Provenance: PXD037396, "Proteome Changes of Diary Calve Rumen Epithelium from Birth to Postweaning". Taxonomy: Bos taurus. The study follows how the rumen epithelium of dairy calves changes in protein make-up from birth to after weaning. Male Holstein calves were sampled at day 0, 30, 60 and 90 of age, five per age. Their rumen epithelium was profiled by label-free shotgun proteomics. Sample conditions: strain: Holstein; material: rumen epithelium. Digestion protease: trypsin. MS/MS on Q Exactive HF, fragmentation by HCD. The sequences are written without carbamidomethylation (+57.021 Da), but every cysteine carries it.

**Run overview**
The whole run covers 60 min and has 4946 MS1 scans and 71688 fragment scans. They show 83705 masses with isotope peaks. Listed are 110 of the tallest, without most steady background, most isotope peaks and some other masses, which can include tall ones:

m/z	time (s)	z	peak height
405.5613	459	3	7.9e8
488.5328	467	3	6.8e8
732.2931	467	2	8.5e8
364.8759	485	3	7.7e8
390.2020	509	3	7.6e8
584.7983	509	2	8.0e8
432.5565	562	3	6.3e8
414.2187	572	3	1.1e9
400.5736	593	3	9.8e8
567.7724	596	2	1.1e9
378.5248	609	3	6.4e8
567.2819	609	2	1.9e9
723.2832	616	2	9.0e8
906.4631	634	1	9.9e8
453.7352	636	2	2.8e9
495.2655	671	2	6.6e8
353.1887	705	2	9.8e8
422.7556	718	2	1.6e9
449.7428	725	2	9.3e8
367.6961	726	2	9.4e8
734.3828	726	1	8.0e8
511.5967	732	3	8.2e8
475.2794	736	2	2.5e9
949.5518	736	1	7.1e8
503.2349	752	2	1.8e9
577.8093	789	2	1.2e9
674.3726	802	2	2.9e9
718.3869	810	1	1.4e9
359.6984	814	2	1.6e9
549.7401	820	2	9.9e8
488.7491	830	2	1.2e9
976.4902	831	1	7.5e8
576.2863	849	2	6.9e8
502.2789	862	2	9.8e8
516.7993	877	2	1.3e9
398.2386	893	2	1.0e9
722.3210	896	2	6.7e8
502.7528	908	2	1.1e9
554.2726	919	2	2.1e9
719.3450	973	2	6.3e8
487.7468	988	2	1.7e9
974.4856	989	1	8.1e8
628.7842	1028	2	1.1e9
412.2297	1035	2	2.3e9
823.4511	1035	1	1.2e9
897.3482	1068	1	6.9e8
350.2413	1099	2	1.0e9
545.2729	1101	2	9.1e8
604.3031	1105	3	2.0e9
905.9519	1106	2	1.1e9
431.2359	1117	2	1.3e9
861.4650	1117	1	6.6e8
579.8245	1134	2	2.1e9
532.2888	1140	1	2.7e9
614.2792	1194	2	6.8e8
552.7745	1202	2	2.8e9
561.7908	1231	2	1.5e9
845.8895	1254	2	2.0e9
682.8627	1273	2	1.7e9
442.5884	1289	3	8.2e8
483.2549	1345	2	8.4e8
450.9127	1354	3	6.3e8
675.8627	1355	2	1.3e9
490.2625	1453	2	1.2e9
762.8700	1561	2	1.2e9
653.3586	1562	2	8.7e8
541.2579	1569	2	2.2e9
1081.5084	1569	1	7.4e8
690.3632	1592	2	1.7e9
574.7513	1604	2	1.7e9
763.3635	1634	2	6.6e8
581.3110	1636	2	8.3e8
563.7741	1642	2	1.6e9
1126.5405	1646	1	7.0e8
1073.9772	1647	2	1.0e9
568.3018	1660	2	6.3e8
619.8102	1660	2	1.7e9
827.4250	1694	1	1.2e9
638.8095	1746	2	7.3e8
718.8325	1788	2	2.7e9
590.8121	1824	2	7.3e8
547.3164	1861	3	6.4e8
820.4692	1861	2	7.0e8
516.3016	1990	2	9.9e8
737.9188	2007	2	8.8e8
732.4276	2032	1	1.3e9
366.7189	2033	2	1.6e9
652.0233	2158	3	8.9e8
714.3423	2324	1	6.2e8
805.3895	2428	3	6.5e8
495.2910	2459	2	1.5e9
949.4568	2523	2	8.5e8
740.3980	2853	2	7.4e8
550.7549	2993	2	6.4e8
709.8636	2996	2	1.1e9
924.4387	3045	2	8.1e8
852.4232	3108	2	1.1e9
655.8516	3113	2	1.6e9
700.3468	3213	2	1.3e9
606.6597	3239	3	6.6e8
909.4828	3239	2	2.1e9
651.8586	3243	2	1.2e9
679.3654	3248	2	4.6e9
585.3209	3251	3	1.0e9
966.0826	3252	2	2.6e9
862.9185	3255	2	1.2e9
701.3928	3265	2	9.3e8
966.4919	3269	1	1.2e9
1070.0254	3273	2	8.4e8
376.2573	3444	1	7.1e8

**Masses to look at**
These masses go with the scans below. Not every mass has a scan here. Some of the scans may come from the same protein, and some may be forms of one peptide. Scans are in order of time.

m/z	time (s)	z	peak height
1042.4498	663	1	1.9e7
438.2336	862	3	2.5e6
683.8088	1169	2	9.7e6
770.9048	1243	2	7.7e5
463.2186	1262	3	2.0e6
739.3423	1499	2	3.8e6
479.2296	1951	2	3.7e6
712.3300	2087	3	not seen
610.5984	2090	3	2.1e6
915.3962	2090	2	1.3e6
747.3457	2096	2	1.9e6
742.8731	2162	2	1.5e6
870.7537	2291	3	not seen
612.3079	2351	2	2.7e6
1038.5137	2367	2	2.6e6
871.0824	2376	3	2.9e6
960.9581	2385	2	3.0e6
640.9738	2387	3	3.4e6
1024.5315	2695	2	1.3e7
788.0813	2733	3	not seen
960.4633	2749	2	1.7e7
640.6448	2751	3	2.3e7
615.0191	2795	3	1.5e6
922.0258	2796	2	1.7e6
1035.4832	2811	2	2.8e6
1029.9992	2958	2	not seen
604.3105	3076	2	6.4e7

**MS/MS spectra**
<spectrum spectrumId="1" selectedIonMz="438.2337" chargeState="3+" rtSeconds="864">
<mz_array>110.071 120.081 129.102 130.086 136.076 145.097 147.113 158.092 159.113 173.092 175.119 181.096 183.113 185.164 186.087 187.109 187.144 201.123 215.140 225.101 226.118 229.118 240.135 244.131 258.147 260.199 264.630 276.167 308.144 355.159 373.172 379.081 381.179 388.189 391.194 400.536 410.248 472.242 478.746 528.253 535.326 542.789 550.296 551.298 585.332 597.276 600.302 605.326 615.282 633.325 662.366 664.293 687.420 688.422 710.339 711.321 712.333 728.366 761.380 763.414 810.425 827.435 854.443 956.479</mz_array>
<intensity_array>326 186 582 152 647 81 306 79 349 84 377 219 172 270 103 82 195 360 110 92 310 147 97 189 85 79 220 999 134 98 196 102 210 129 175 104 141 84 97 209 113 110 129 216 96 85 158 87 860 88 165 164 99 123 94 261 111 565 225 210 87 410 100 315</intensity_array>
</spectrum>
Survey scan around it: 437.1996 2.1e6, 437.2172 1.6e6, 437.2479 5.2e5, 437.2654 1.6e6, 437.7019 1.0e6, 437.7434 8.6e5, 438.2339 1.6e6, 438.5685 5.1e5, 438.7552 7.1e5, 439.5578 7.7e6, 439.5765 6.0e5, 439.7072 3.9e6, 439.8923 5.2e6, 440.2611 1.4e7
Proposed sequence: IDKEVISHDTR [0.99]
Protein: NADH-cytochrome b5 reductase 3 (CYB5R3, P07514)
What each peak is: 175.119 y_1, 276.167 y_2, 391.194 y_3, 528.253 y_4, 264.630 y_4 2+, 615.282 y_5, 308.144 y_5 2+, 728.366 y_6, 827.435 y_7, 956.479 y_8, 478.746 y_8 2+, 542.789 y_9 2+, 600.302 y_10 2+, 400.536 y_10 3+, 229.118 b_2, 158.092 y_1-NH3, 597.276 y_5-H2O, 201.123 a_2, 240.135 int KE-H2O, 244.131 int DK, 258.147 int KE, 355.159 int DKE-H2O, 373.172 int DKE, 472.242 int DKEV, 110.071 Imm-H

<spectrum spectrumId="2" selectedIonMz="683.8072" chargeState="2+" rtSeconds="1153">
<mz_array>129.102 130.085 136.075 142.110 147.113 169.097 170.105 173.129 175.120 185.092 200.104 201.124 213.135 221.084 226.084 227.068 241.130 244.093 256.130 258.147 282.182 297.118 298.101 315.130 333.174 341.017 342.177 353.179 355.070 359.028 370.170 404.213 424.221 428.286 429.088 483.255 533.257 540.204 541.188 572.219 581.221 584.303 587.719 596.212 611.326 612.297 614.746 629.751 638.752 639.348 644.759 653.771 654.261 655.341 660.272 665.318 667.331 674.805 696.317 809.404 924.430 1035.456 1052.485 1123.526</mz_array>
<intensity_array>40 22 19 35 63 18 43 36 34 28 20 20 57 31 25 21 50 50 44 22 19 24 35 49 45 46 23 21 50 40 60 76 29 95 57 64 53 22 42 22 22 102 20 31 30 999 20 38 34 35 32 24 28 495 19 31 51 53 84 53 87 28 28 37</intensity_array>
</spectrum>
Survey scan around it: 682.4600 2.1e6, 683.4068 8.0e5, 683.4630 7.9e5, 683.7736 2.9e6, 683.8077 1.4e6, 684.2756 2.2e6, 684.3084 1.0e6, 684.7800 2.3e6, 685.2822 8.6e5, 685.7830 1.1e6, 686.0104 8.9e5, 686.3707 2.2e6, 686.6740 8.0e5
Proposed sequence: QDAQDLYEAGEK [0.99]
Protein: Annexin A4 (ANXA4, P13214)
What each peak is: 147.113 y_1, 333.174 y_3, 404.213 y_4, 533.257 y_5, 696.317 y_6, 809.404 y_7, 924.430 y_8, 1052.485 y_9, 1123.526 y_10, 244.093 b_2, 315.130 b_3, 129.102 y_1-H2O, 130.085 y_1-NH3, 258.147 y_2-H2O, 1035.456 y_9-NH3, 226.084 b_2-H2O, 227.068 b_2-NH3, 297.118 b_3-H2O, 298.101 b_3-NH3, 540.204 b_5-H2O, 541.188 b_5-NH3, 674.805 precursor-H2O 2+, 136.075 Imm-Y

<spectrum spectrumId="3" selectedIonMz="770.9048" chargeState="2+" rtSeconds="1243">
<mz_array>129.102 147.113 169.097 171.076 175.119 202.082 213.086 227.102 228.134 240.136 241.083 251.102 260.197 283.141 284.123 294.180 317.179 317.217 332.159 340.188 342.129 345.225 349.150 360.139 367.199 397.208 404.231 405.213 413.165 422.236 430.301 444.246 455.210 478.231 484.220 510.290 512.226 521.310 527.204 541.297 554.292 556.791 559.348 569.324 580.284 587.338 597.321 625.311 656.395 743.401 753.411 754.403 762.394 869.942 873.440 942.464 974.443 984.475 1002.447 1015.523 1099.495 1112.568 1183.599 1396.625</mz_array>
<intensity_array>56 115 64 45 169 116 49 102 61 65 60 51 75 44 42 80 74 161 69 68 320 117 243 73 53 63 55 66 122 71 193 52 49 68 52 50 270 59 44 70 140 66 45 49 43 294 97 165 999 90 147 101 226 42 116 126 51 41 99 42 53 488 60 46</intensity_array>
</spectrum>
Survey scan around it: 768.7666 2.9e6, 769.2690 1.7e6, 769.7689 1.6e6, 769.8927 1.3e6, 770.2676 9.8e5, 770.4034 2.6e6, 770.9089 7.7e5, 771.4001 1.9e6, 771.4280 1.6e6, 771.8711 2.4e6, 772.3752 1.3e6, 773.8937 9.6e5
Proposed sequence: LRSNSTGARHSTPR isolated at M+1 [0.30]; RINQTYQLQYGR isolated at M+1 [0.25]; something unlisted [0.45]
What each peak is for the leading candidate: 175.119 y_1, 597.321 y_5, 753.411 y_6, 1183.599 y_11, 580.284 y_5-NH3

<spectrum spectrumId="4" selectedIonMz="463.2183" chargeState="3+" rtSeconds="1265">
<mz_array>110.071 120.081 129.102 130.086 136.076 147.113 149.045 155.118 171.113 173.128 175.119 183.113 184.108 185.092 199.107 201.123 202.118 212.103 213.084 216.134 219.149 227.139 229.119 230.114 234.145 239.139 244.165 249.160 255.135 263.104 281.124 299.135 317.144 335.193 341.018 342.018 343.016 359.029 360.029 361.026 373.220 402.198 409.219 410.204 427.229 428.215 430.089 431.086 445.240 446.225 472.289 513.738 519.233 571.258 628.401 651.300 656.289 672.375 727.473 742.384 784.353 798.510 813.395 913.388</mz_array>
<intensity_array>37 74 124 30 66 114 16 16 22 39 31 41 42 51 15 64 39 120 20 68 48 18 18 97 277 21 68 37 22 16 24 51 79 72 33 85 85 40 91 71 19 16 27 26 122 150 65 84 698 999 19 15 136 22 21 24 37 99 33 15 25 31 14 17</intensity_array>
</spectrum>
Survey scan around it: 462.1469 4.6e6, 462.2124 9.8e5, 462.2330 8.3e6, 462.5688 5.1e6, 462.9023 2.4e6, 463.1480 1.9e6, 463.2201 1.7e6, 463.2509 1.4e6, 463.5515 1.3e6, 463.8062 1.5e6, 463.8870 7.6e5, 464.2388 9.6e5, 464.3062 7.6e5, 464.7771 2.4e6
Proposed sequence: VFDLEQHPSCR [0.90]
Protein: Procollagen C-endopeptidase enhancer (PCOLCE, Q2HJB6)
What each peak is: 175.119 y_1, 519.233 y_4, 656.289 y_5, 784.353 y_6, 913.388 y_7, 513.738 y_8 2+, 571.258 y_9 2+, 219.149 a_2, 110.071 Imm-H, 120.081 Imm-F

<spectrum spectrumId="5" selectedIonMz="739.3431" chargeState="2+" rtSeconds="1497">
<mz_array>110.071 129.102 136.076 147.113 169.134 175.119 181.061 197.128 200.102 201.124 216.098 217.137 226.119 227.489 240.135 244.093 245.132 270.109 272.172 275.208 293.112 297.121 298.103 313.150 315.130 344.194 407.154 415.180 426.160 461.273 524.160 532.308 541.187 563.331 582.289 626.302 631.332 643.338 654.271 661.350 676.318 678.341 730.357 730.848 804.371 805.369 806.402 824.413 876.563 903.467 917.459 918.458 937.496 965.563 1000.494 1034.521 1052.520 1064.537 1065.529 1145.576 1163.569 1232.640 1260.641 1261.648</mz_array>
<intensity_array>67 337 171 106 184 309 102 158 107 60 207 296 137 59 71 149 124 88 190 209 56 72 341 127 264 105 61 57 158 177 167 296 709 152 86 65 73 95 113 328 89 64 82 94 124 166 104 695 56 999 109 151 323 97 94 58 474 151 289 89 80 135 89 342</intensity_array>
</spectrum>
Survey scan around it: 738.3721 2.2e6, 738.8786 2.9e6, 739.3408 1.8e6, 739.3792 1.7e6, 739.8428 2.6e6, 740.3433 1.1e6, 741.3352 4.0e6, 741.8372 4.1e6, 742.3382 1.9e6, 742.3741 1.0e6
Proposed sequence: (-17.03)-QDAQDLYEAGEKK [0.99]
Protein: Annexin A4 (ANXA4, P13214)
What each peak is: 147.113 y_1, 275.208 y_2, 461.273 y_4, 532.308 y_5, 661.350 y_6, 824.413 y_7, 937.496 y_8, 1052.520 y_9, 298.103 b_3, 426.160 b_4, 541.187 b_5, 654.271 b_6, 129.102 y_1-H2O, 643.338 y_6-H2O, 806.402 y_7-H2O, 1034.521 y_9-H2O, 524.160 b_5-NH3, 270.109 a_3, 200.102 int AQ, 216.098 int QD-CO, 244.093 int QD, 293.112 int YE, 315.130 int DAQ, 136.076 Imm-Y

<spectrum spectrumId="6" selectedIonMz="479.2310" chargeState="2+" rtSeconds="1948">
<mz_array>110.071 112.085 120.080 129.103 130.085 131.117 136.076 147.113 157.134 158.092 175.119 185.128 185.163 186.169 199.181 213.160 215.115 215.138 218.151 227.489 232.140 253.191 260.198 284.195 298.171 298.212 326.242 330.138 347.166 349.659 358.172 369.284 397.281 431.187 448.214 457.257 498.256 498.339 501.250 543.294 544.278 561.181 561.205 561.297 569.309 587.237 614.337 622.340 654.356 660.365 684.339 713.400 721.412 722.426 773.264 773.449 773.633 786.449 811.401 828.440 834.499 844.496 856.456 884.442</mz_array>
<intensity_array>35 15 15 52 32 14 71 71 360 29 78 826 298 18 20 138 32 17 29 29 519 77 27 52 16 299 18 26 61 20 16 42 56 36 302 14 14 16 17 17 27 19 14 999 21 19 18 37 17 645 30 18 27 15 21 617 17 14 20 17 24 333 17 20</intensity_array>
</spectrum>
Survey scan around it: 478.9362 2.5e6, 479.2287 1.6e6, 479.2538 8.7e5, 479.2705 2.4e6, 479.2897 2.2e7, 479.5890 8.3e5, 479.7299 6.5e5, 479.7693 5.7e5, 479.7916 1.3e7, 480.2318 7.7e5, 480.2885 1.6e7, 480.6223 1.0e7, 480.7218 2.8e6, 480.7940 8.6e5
Proposed sequence: ICDFGFAK [0.50]; something unlisted [0.50]
Protein: Ribosomal protein S6 kinase (RPS6KA3, A0A3Q1LHD8), if the peptide is right
What each peak is: 147.113 y_1, 218.151 y_2, 569.309 y_5, 684.339 y_6, 129.103 y_1-H2O, 130.085 y_1-NH3, 120.080 Imm-F
Further peaks fit a co-eluting peptide: IALVITDGR (2+), giving 175.119 y_1, 185.128 b_2, 232.140 y_2, 298.212 b_3, 347.166 y_3, 397.281 b_4, 448.214 y_4, 561.297 y_5, 660.365 y_6, 773.449 y_7

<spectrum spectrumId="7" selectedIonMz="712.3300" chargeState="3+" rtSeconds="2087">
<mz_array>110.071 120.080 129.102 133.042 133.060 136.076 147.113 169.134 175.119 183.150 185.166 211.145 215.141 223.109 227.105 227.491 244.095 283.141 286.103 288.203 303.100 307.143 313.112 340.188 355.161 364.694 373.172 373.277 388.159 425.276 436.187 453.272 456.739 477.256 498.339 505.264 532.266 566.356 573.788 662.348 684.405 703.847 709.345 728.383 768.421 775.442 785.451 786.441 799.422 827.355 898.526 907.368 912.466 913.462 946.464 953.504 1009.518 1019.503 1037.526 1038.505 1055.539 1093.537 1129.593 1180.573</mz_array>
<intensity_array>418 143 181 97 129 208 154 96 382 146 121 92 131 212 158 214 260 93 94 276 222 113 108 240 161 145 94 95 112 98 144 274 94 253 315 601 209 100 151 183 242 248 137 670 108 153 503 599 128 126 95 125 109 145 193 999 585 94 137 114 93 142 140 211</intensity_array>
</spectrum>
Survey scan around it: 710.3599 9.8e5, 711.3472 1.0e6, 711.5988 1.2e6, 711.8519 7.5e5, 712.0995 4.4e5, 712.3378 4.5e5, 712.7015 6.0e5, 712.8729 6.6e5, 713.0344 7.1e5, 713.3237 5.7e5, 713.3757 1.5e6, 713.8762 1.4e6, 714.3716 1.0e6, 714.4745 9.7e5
Proposed sequence: NHCSTVQYGNAQIIECLK [0.60]; something unlisted [0.40]
Protein: Golgi apparatus protein 1 (GLG1, A0AAA9SE43), if the peptide is right
What each peak is: 147.113 y_1, 662.348 y_5, 775.442 y_6, 827.355 b_7, 129.102 y_1-H2O, 110.071 Imm-H, 133.042 Imm-C(cam), 136.076 Imm-Y

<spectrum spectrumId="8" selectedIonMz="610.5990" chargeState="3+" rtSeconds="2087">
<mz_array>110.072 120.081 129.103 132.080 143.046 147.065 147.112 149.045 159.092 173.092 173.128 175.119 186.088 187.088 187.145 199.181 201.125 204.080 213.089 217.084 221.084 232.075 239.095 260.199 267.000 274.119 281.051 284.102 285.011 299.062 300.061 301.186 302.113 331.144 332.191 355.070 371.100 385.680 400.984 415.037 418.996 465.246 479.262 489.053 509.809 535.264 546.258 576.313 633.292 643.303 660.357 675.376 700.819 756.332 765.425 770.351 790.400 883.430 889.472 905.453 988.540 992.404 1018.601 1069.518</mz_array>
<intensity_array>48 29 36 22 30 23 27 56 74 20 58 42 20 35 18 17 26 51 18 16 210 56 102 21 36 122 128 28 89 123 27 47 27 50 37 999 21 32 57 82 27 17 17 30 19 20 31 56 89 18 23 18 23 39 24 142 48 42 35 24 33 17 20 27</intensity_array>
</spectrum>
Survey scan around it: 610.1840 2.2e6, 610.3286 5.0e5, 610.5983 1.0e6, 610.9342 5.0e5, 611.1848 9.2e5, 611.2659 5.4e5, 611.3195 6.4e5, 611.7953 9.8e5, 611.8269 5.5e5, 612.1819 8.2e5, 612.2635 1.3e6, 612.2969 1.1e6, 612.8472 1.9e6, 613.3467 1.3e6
Proposed sequence: DWQDSEWIHSGEAGGR [0.99]
Protein: CD151 antigen (CD151, Q3ZBH3)
What each peak is: 175.119 y_1, 546.258 y_6, 633.292 y_7, 770.351 y_8, 385.680 y_8 2+, 883.430 y_9, 1069.518 y_10, 535.264 y_10 2+, 643.303 y_12 2+, 700.819 y_13 2+, 302.113 b_2, 756.332 y_14-NH3 2+, 284.102 b_2-H2O, 274.119 a_2, 186.088 int AGG, 110.072 Imm-H, 159.092 Imm-W

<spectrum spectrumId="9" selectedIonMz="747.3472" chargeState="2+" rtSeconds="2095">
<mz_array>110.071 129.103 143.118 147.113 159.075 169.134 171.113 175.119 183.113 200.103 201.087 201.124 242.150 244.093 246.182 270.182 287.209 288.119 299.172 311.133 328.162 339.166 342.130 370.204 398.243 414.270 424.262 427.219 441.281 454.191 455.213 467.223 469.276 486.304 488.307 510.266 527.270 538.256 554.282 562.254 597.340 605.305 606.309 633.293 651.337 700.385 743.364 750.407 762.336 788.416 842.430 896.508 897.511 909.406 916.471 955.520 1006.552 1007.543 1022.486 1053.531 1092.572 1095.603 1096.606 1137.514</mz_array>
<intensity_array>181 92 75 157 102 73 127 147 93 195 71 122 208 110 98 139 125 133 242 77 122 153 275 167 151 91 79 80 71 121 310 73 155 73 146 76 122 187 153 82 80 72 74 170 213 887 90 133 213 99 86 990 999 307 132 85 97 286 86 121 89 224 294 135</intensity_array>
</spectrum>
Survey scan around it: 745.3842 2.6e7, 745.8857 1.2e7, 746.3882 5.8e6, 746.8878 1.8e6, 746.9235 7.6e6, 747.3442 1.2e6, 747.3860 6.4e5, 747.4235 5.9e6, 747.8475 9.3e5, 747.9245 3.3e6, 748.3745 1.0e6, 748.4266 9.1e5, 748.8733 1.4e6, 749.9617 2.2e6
Proposed sequence: EVQDLFEATGNDR [0.99]
Protein: Protein unc-45 homolog A (UNC45A, A0AAA9T3T4)
What each peak is: 175.119 y_1, 562.254 y_5, 633.293 y_6, 762.336 y_7, 909.406 y_8, 1022.486 y_9, 1137.514 y_10, 339.166 b_3-H2O, 454.191 b_4-H2O, 201.124 a_2
Further peaks fit a co-eluting peptide: VGLQAQPVPDEIVK (2+), giving 147.113 y_1, 246.182 y_2, 270.182 b_3, 469.276 b_5, 488.307 y_4, 700.385 y_6, 896.508 y_8, 1095.603 y_10

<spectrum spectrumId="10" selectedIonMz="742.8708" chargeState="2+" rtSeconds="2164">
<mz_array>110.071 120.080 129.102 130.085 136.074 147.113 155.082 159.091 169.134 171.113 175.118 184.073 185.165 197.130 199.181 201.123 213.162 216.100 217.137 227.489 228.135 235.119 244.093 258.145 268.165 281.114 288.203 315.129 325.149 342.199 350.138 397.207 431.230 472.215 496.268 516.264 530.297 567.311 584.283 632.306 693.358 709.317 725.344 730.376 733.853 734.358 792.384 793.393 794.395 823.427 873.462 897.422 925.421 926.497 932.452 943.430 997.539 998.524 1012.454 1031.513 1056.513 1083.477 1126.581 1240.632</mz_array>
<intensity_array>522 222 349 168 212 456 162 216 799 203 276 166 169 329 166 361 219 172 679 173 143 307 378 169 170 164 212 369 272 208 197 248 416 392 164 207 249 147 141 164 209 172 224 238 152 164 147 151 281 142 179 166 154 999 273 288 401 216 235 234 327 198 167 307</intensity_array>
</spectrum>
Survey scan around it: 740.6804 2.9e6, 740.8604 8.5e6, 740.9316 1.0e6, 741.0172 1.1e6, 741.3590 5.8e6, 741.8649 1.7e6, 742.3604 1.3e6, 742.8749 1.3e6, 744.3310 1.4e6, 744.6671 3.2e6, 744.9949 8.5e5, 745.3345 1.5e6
Proposed sequence: LMNEAPVYAVYSK [0.99]
Protein: Signal transducing adaptor molecule 2 (STAM2, G3N315)
What each peak is: 147.113 y_1, 397.207 y_3, 496.268 y_4, 567.311 y_5, 730.376 y_6, 926.497 y_8, 997.539 y_9, 1126.581 y_10, 1240.632 y_11, 129.102 y_1-H2O, 130.085 y_1-NH3, 217.137 a_2, 734.358 precursor-NH3 2+, 268.165 int APV, 315.129 int NEA, 431.230 int APVY, 530.297 int PVYAV, 693.358 int PVYAVY, 136.074 Imm-Y

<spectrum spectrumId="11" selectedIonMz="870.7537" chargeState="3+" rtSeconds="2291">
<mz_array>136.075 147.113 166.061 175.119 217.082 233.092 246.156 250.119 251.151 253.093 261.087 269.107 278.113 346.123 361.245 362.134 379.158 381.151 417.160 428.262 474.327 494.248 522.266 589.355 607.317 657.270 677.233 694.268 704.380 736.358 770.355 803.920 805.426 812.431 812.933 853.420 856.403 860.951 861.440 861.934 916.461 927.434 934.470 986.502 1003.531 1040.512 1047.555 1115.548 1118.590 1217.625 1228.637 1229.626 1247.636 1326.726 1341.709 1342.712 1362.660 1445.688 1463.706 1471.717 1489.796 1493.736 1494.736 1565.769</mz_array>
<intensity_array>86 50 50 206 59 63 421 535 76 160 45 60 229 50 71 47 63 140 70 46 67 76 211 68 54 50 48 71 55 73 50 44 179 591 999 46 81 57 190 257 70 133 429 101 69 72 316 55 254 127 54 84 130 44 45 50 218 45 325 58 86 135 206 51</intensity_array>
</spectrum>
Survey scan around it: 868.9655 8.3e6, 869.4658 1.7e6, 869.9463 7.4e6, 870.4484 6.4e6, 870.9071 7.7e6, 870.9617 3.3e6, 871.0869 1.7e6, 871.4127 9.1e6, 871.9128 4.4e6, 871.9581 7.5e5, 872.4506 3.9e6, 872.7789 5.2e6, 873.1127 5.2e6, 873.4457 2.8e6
Proposed sequence: LLTSHTGNTSNSEDILASACYTVR [0.60]; something unlisted [0.40]
Protein: Plakophilin-1 (PKP1, Q28161), if the peptide is right
What each peak is: 175.119 y_1, 856.403 y_7, 927.434 y_8, 1040.512 y_9, 136.075 Imm-Y
Further peaks fit a co-eluting peptide: NYTDEAIETDDLTIK (2+), giving 147.113 y_1, 278.113 b_2, 361.245 y_3, 379.158 b_3, 474.327 y_4, 589.355 y_5, 694.268 b_6, 704.380 y_6, 805.426 y_7, 934.470 y_8, 1047.555 y_9, 1118.590 y_10, 1247.636 y_11, 1362.660 y_12, 1463.706 y_13

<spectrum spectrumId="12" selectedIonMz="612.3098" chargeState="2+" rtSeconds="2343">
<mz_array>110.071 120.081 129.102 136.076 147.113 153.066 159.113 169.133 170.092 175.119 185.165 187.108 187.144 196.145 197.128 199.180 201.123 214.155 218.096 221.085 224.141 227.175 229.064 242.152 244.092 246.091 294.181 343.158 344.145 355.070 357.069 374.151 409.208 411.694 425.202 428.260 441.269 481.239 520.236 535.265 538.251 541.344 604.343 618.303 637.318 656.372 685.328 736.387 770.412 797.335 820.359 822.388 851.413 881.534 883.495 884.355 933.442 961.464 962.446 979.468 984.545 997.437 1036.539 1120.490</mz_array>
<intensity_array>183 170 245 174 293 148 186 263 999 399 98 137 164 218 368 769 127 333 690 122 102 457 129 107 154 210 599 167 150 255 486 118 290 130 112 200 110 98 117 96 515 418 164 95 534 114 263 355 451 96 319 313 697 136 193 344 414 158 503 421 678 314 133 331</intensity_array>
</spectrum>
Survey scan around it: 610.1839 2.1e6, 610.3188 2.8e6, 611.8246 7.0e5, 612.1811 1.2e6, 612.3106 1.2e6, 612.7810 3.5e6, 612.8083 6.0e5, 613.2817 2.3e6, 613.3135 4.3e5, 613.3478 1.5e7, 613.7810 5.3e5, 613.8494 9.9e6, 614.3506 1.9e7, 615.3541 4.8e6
Proposed sequence: LLLSDM(+15.99)WSSR [0.90]
Protein: Plakophilin-1 (PKP1, Q28161)
What each peak is: 175.119 y_1, 535.265 y_4, 797.335 y_6, 884.355 y_7, 997.437 y_8, 227.175 b_2, 618.303 y_5-CH4SO, 820.359 y_7-CH4SO, 933.442 y_8-CH4SO, 199.180 a_2
Further peaks fit a co-eluting peptide: NMQDVVEDFK (2+), giving 147.113 y_1, 246.091 b_2, 294.181 y_2, 374.151 b_3, 409.208 y_3, 538.251 y_4, 637.318 y_5, 736.387 y_6, 851.413 y_7, 979.468 y_8

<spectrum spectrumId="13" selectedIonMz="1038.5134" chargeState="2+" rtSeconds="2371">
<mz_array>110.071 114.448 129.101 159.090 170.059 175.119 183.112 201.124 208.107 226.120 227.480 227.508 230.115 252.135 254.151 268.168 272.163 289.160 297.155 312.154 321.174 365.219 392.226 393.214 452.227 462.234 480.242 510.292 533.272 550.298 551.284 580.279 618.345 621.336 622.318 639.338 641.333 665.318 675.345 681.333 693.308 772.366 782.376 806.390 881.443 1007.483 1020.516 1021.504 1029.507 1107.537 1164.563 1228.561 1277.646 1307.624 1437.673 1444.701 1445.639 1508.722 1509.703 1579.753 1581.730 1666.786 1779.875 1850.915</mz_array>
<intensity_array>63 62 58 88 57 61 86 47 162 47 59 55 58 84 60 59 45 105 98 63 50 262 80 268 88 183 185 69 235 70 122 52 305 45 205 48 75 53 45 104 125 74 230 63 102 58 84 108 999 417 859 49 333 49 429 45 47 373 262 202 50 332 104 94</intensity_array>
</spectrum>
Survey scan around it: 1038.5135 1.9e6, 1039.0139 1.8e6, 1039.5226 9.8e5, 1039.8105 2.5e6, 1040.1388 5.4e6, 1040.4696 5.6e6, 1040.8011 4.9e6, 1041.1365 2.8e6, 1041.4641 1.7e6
Proposed sequence: QPALSAACLGPEVTTQYGGR [0.99]
Protein: Acylamino-acid-releasing enzyme (APEH, P80227)
What each peak is: 175.119 y_1, 289.160 y_3, 452.227 y_4, 580.279 y_5, 681.333 y_6, 782.376 y_7, 881.443 y_8, 1107.537 y_10, 1164.563 y_11, 1277.646 y_12, 1437.673 y_13, 1508.722 y_14, 1579.753 y_15, 1666.786 y_16, 1779.875 y_17, 1850.915 y_18, 226.120 b_2, 297.155 b_3, 639.338 b_7, 208.107 b_2-H2O, 392.226 b_4-H2O, 393.214 b_4-NH3, 480.242 b_5-NH3, 550.298 b_6-H2O, 551.284 b_6-NH3, 621.336 b_7-H2O, 622.318 b_7-NH3, 1029.507 precursor-H2O 2+, 230.115 int TQ, 268.168 int LGP
Further peaks fit a co-eluting peptide: VTEWQQTYTYDSGIHSGANTCVPSLSSK (3+), giving 201.124 b_2, 321.174 y_3, 618.345 y_6, 772.366 b_6, 1307.624 y_13

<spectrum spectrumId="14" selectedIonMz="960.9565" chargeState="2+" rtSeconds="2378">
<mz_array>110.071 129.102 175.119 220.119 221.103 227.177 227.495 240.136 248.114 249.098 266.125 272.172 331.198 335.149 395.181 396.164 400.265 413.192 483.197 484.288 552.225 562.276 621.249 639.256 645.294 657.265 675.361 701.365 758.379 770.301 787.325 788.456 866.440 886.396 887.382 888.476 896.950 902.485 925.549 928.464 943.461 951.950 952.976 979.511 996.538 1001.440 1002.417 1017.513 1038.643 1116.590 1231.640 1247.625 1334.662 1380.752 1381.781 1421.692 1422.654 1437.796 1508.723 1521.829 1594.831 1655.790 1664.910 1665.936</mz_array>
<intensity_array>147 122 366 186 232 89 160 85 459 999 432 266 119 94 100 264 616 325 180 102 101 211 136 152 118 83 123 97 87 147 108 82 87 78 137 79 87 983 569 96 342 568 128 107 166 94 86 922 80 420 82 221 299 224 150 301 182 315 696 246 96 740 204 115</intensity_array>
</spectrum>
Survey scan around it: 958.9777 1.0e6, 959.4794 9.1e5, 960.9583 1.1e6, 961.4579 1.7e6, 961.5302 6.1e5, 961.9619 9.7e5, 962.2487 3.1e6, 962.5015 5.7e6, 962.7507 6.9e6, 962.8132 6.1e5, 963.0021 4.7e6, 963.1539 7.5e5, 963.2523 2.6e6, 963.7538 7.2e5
Proposed sequence: QHFSSSMVN(+0.98)NIINLCR [0.98]
Protein: Plakophilin-1 (PKP1, Q28161)
What each peak is: 175.119 y_1, 335.149 y_2, 562.276 y_4, 675.361 y_5, 788.456 y_6, 902.485 y_7, 1017.513 y_8, 1116.590 y_9, 1247.625 y_10, 1334.662 y_11, 1421.692 y_12, 1508.723 y_13, 1655.790 y_14, 266.125 b_2, 413.192 b_3, 248.114 b_2-H2O, 249.098 b_2-NH3, 395.181 b_3-H2O, 396.164 b_3-NH3, 483.197 b_4-NH3, 657.265 b_6-NH3, 787.325 b_7-H2O, 886.396 b_8-H2O, 887.382 b_8-NH3, 951.950 precursor-H2O 2+, 227.177 int II, 110.071 Imm-H

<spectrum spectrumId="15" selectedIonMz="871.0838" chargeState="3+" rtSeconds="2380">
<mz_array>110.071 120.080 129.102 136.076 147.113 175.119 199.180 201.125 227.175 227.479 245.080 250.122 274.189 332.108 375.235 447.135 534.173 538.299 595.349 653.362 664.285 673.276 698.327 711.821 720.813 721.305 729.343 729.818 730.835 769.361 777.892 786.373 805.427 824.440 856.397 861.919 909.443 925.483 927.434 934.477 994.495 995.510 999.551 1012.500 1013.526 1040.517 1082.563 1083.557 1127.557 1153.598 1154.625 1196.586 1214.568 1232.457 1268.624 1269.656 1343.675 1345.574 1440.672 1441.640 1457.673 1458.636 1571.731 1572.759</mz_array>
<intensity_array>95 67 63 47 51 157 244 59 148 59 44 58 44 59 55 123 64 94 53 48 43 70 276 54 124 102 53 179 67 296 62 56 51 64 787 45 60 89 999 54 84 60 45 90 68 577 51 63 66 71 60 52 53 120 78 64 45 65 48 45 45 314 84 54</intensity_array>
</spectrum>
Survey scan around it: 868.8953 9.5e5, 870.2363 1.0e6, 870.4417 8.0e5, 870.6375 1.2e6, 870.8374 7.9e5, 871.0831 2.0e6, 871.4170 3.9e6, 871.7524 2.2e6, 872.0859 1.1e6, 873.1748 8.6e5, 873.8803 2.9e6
Proposed sequence: LLTSHTGNTSN(+0.98)SEDILASACYTVR [0.95]
Protein: Plakophilin-1 (PKP1, Q28161)
What each peak is: 175.119 y_1, 274.189 y_2, 375.235 y_3, 538.299 y_4, 698.327 y_5, 769.361 y_6, 856.397 y_7, 927.434 y_8, 1040.517 y_9, 1153.598 y_10, 1268.624 y_11, 227.175 b_2, 653.362 b_6, 824.440 b_8, 925.483 b_9, 1012.500 b_10, 1214.568 b_12, 1458.636 b_14, 729.818 b_14 2+, 1571.731 b_15, 786.373 b_15 2+, 994.495 b_10-H2O, 720.813 b_14-H2O 2+, 721.305 b_14-NH3 2+, 199.180 a_2, 201.125 int TV, 332.108 int N(+0.98)SE, 447.135 int N(+0.98)SED, 110.071 Imm-H, 136.076 Imm-Y

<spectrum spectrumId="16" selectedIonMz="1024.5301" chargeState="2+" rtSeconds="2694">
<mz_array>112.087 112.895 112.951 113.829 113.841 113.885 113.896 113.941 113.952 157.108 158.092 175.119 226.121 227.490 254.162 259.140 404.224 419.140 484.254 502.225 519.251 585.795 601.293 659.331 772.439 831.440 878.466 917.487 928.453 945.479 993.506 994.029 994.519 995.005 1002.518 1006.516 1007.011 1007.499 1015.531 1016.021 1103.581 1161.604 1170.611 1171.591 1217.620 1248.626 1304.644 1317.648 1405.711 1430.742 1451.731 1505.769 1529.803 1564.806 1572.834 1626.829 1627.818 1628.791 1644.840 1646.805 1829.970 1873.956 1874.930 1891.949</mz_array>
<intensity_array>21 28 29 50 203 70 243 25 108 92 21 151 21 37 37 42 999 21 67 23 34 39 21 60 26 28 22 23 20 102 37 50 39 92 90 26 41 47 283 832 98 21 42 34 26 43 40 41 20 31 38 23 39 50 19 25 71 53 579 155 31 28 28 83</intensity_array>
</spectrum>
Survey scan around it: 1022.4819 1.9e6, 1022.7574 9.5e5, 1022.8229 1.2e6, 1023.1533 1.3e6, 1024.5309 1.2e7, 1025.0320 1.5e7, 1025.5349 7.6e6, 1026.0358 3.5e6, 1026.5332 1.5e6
Proposed sequence: RPTELFSNPQFIVDGATR [0.99]
Protein: Calpain-1 catalytic subunit (CAPN1, Q27970)
What each peak is: 175.119 y_1, 404.224 y_4, 519.251 y_5, 878.466 y_8, 1006.516 y_9, 1103.581 y_10, 1217.620 y_11, 1304.644 y_12, 1451.731 y_13, 1564.806 y_14, 1891.949 y_17, 254.162 b_2, 484.254 b_4, 831.440 b_7, 945.479 b_8, 1170.611 b_10, 585.795 b_10 2+, 1317.648 b_11, 659.331 b_11 2+, 1430.742 b_12, 1529.803 b_13, 1644.840 b_14, 1873.956 b_17, 157.108 y_1-H2O, 158.092 y_1-NH3, 259.140 y_2-NH3, 502.225 y_5-NH3, 601.293 y_6-NH3, 1874.930 y_17-NH3, 928.453 b_8-NH3, 1626.829 b_14-H2O, 1627.818 b_14-NH3, 917.487 a_8, 1015.531 precursor-H2O 2+, 1016.021 precursor-NH3 2+, 112.087 Imm-R-NH3

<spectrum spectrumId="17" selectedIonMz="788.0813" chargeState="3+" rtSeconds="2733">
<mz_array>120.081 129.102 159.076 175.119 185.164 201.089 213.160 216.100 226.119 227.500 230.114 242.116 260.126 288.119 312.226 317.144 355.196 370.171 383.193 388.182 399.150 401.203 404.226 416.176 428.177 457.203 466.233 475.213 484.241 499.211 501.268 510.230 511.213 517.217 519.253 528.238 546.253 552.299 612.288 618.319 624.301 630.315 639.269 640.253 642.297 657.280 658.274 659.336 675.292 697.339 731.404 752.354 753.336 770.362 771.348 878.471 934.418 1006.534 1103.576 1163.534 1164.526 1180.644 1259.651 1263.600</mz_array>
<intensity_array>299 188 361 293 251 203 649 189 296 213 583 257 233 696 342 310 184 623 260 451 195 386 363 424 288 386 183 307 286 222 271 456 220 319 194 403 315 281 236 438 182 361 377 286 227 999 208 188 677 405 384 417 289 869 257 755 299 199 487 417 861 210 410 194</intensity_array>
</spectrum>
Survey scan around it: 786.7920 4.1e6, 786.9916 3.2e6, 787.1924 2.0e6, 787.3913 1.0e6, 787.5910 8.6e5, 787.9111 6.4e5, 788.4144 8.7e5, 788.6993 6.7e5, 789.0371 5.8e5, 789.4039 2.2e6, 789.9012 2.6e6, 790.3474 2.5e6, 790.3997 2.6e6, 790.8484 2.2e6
Compared with scan 16, this peptide measures about 314.18 Da heavier. The peaks in common include that scan's y_1, y_4, y_5, y_8, y_9 and y_10. Moved by the same mass: that scan's b_8 to 1259.651 (b_10 here).
Proposed sequence: WKRPTELFSNPQFIVDGATR [0.90]
Protein: Calpain-1 catalytic subunit (CAPN1, Q27970)
What each peak is: 175.119 y_1, 404.226 y_4, 519.253 y_5, 260.126 y_5 2+, 618.319 y_6, 731.404 y_7, 878.471 y_8, 1006.534 y_9, 1103.576 y_10, 552.299 y_10 2+, 1259.651 b_10, 120.081 Imm-F

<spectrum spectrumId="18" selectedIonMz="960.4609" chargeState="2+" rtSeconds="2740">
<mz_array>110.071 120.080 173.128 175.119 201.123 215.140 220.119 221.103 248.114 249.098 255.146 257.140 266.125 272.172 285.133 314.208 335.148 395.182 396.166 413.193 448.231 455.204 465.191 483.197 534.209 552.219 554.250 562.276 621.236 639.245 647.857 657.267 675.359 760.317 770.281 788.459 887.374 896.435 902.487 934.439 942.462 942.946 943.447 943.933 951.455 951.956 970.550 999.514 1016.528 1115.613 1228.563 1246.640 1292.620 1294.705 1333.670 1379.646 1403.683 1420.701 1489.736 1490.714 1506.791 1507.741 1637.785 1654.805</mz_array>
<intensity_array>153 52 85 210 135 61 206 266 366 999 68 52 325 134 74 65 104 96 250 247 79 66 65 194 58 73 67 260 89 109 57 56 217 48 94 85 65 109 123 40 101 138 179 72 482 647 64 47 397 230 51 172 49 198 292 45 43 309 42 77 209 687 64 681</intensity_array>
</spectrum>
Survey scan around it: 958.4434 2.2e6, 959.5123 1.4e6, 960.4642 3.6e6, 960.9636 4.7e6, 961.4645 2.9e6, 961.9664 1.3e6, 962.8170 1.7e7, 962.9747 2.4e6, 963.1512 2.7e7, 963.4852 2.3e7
Against scan 14, this peptide measures about 0.99 Da lighter. The peaks in common include that scan's b_2, b_3, y_1, y_2, y_4, y_5 and y_7. Shifted by that mass: that scan's y_8 to 1016.528, y_10 to 1246.640, y_11 to 1333.670, y_12 to 1420.701, y_13 to 1507.741.
Proposed sequence: QHFSSSMVNNIINLCR [0.99]
Protein: Plakophilin-1 (PKP1, Q28161)
What each peak is: 175.119 y_1, 335.148 y_2, 448.231 y_3, 562.276 y_4, 675.359 y_5, 902.487 y_7, 1016.528 y_8, 1246.640 y_10, 1333.670 y_11, 1420.701 y_12, 1507.741 y_13, 1654.805 y_14, 896.435 y_15 2+, 266.125 b_2, 413.193 b_3, 1403.683 y_12-NH3, 1489.736 y_13-H2O, 1490.714 y_13-NH3, 1637.785 y_14-NH3, 248.114 b_2-H2O, 249.098 b_2-NH3, 395.182 b_3-H2O, 396.166 b_3-NH3, 483.197 b_4-NH3, 657.267 b_6-NH3, 887.374 b_8-NH3, 951.455 precursor-H2O 2+, 951.956 precursor-NH3 2+, 257.140 int HF-CO, 285.133 int HF, 110.071 Imm-H, 120.080 Imm-F

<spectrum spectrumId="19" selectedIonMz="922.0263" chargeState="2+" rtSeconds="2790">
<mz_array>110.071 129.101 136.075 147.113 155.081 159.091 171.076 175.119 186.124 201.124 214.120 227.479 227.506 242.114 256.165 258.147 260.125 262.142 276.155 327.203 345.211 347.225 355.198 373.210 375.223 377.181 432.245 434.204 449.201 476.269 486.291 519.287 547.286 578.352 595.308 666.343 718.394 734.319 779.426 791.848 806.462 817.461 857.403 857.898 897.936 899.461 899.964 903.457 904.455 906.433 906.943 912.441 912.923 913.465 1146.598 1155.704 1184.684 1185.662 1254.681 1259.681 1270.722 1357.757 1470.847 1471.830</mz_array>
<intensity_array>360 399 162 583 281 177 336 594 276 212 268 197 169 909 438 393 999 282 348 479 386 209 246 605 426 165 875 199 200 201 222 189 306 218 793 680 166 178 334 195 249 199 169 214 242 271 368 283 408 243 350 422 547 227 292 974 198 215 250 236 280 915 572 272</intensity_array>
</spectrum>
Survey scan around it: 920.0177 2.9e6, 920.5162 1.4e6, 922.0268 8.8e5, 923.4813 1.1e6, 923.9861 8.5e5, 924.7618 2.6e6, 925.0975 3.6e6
Proposed sequence: TSAILSDPLKVELTVEK [0.99]
Protein: Ganglioside GM2 activator (GM2A, E1BI28)
What each peak is: 147.113 y_1, 276.155 y_2, 375.223 y_3, 476.269 y_4, 718.394 y_6, 817.461 y_7, 1155.704 y_10, 578.352 y_10 2+, 1270.722 y_11, 1357.757 y_12, 1470.847 y_13, 260.125 b_3, 373.210 b_4, 486.291 b_5, 1254.681 b_12, 129.101 y_1-H2O, 258.147 y_2-H2O, 171.076 b_2-H2O, 242.114 b_3-H2O, 355.198 b_4-H2O, 345.211 a_4

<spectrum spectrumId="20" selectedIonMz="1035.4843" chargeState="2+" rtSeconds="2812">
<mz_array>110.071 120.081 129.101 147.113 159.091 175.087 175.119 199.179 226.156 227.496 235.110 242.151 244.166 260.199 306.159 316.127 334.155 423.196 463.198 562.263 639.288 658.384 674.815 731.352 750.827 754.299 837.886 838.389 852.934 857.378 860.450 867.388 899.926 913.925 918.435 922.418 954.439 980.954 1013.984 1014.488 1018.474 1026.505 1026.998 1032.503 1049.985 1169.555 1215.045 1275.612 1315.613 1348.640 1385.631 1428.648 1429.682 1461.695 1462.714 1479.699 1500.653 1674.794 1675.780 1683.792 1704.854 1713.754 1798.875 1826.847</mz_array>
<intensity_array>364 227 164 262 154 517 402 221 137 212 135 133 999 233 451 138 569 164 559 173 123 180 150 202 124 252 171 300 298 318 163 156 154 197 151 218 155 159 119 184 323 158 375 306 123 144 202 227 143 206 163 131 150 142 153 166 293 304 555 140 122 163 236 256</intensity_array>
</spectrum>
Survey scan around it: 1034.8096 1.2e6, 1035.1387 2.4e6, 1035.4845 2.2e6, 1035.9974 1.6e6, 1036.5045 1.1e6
Proposed sequence: LICGFMDDCKN(+0.98)DINILK [0.25]; LICGFMDDCKNDIN(+0.98)ILK [0.05]; something unlisted [0.70]
The fragments leave the site open.
Protein: Golgi apparatus protein 1 (GLG1, A0AAA9SE43), if the peptide is right
What each peak is for the leading candidate: 147.113 y_1, 260.199 y_2, 1348.640 y_11, 674.815 y_11 2+, 1479.699 y_12, 1683.792 y_14, 922.418 y_15 2+, 1461.695 y_12-H2O, 731.352 y_12-H2O 2+, 199.179 a_2, 1026.505 precursor-H2O 2+, 1026.998 precursor-NH3 2+, 120.081 Imm-F

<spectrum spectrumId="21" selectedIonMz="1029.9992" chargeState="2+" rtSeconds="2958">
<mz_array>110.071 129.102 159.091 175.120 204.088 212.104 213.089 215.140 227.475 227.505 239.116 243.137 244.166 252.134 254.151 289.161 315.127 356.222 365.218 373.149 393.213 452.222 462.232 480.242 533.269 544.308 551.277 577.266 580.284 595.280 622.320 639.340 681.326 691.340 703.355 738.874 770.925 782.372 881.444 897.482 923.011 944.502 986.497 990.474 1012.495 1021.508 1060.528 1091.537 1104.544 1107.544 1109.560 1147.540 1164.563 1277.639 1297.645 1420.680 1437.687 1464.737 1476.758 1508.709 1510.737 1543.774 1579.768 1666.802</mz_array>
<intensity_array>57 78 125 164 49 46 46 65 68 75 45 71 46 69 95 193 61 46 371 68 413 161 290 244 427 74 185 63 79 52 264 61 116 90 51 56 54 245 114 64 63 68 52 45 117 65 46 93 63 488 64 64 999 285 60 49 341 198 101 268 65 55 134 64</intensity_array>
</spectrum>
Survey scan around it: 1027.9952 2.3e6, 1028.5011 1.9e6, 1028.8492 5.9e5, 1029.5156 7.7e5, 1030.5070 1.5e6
Compared with scan 13, this peptide measures about 17.03 Da lighter. The peaks in common include that scan's y_7, y_8, y_10, y_11, y_13, y_14, y_15 and y_16. Moved by the same mass: that scan's b_7 to 622.320.
Proposed sequence: (-17.03)-QPALSAACLGPEVTTQYGGR [0.99]
Protein: Acylamino-acid-releasing enzyme (APEH, P80227)
What each peak is: 175.120 y_1, 289.161 y_3, 452.222 y_4, 580.284 y_5, 681.326 y_6, 782.372 y_7, 881.444 y_8, 1107.544 y_10, 1164.563 y_11, 639.340 y_12 2+, 1437.687 y_13, 1508.709 y_14, 1579.768 y_15, 1666.802 y_16, 393.213 b_4, 480.242 b_5, 551.277 b_6, 622.320 b_7, 1277.639 b_13, 1147.540 y_11-NH3, 1420.680 y_13-NH3, 462.232 b_5-H2O, 533.269 b_6-H2O, 252.134 a_3, 365.218 a_4

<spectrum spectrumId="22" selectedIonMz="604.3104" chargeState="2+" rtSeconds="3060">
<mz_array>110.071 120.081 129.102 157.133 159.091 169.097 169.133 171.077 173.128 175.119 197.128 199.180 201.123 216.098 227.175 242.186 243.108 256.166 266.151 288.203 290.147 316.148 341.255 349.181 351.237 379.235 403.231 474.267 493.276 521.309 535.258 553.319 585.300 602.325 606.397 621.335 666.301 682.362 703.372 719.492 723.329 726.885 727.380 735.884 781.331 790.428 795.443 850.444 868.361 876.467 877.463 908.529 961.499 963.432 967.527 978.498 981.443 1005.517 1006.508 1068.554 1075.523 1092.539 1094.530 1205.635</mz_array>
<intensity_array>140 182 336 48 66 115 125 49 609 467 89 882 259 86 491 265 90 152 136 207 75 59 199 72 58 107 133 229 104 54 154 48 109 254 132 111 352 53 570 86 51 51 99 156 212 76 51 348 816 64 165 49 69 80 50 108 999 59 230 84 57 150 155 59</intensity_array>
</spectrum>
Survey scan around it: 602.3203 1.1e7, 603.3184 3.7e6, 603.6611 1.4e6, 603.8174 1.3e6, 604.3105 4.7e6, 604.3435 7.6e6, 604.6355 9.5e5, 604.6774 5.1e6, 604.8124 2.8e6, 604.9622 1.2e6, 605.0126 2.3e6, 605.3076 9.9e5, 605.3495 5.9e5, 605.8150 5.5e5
Relative to scan 12, the neutral mass is about 16.00 Da lighter. Recurring here: scan 12's b_2, y_1 and y_4. Moved by the same mass: scan 12's y_6 to 781.331, y_7 to 868.361, y_8 to 981.443.
Proposed sequence: LLLSDMWSSR [0.99]
Protein: Plakophilin-1 (PKP1, Q28161)
What each peak is: 175.119 y_1, 349.181 y_3, 535.258 y_4, 666.301 y_5, 781.331 y_6, 868.361 y_7, 981.443 y_8, 1094.530 y_9, 227.175 b_2, 963.432 y_8-H2O, 199.180 a_2, 316.148 int LSD, 159.091 Imm-W
Further peaks fit a co-eluting peptide: LKVPPAINQFTQALDR (3+), giving 242.186 b_2, 290.147 y_2, 341.255 b_3, 403.231 y_3, 474.267 y_4, 602.325 y_5, 606.397 b_6, 703.372 y_6, 850.444 y_7, 978.498 y_8, 1092.539 y_9

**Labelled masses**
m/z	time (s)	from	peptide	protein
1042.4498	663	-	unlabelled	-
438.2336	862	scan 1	IDKEVISHDTR	CYB5R3
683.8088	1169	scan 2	QDAQDLYEAGEK	ANXA4
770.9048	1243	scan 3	LRSNSTGARHSTPR isolated at M+1 (only a guess)	-
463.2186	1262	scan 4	VFDLEQHPSCR	PCOLCE
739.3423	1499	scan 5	(-17.03)-QDAQDLYEAGEKK	ANXA4
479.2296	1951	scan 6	ICDFGFAK (only a guess)	RPS6KA3, if the peptide is right
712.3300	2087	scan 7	NHCSTVQYGNAQIIECLK (uncertain)	GLG1, if the peptide is right
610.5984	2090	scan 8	DWQDSEWIHSGEAGGR	CD151
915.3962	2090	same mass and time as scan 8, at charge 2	DWQDSEWIHSGEAGGR	CD151
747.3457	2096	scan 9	EVQDLFEATGNDR	UNC45A
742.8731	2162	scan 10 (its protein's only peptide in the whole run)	LMNEAPVYAVYSK	STAM2 (rests on one peptide)
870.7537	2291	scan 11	LLTSHTGNTSNSEDILASACYTVR (uncertain)	PKP1, if the peptide is right
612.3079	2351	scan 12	LLLSDM(+15.99)WSSR	PKP1
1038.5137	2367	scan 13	QPALSAACLGPEVTTQYGGR	APEH
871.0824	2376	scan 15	LLTSHTGNTSN(+0.98)SEDILASACYTVR	PKP1
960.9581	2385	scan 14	QHFSSSMVN(+0.98)NIINLCR	PKP1
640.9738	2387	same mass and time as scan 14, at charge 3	QHFSSSMVN(+0.98)NIINLCR	PKP1
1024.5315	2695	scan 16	RPTELFSNPQFIVDGATR	CAPN1
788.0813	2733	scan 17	WKRPTELFSNPQFIVDGATR	CAPN1
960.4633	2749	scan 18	QHFSSSMVNNIINLCR	PKP1
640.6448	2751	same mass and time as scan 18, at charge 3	QHFSSSMVNNIINLCR	PKP1
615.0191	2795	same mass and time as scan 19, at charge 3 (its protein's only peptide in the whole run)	TSAILSDPLKVELTVEK	GM2A (rests on one peptide)
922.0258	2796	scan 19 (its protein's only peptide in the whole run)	TSAILSDPLKVELTVEK	GM2A (rests on one peptide)
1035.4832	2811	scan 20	LICGFMDDCKN(+0.98)DINILK (only a guess)	GLG1, if the peptide is right
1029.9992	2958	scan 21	(-17.03)-QPALSAACLGPEVTTQYGGR	APEH
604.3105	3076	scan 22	LLLSDMWSSR	PKP1

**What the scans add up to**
- Scans 2 and 5: 2 peptides of Annexin A4 (ANXA4, P13214). These scans cover residues 173-185 of its 319 residues.
- Scans 12, 14, 15, 18 and 22: 3 peptides of Plakophilin-1 (PKP1, Q28161). These scans cover residues 623-646, 658-673 and 686-695 of its 727 residues. Scan 11 may belong here too.
- Scans 16 and 17: 2 peptides of Calpain-1 catalytic subunit (CAPN1, Q27970). These scans cover residues 85-104 of its 716 residues.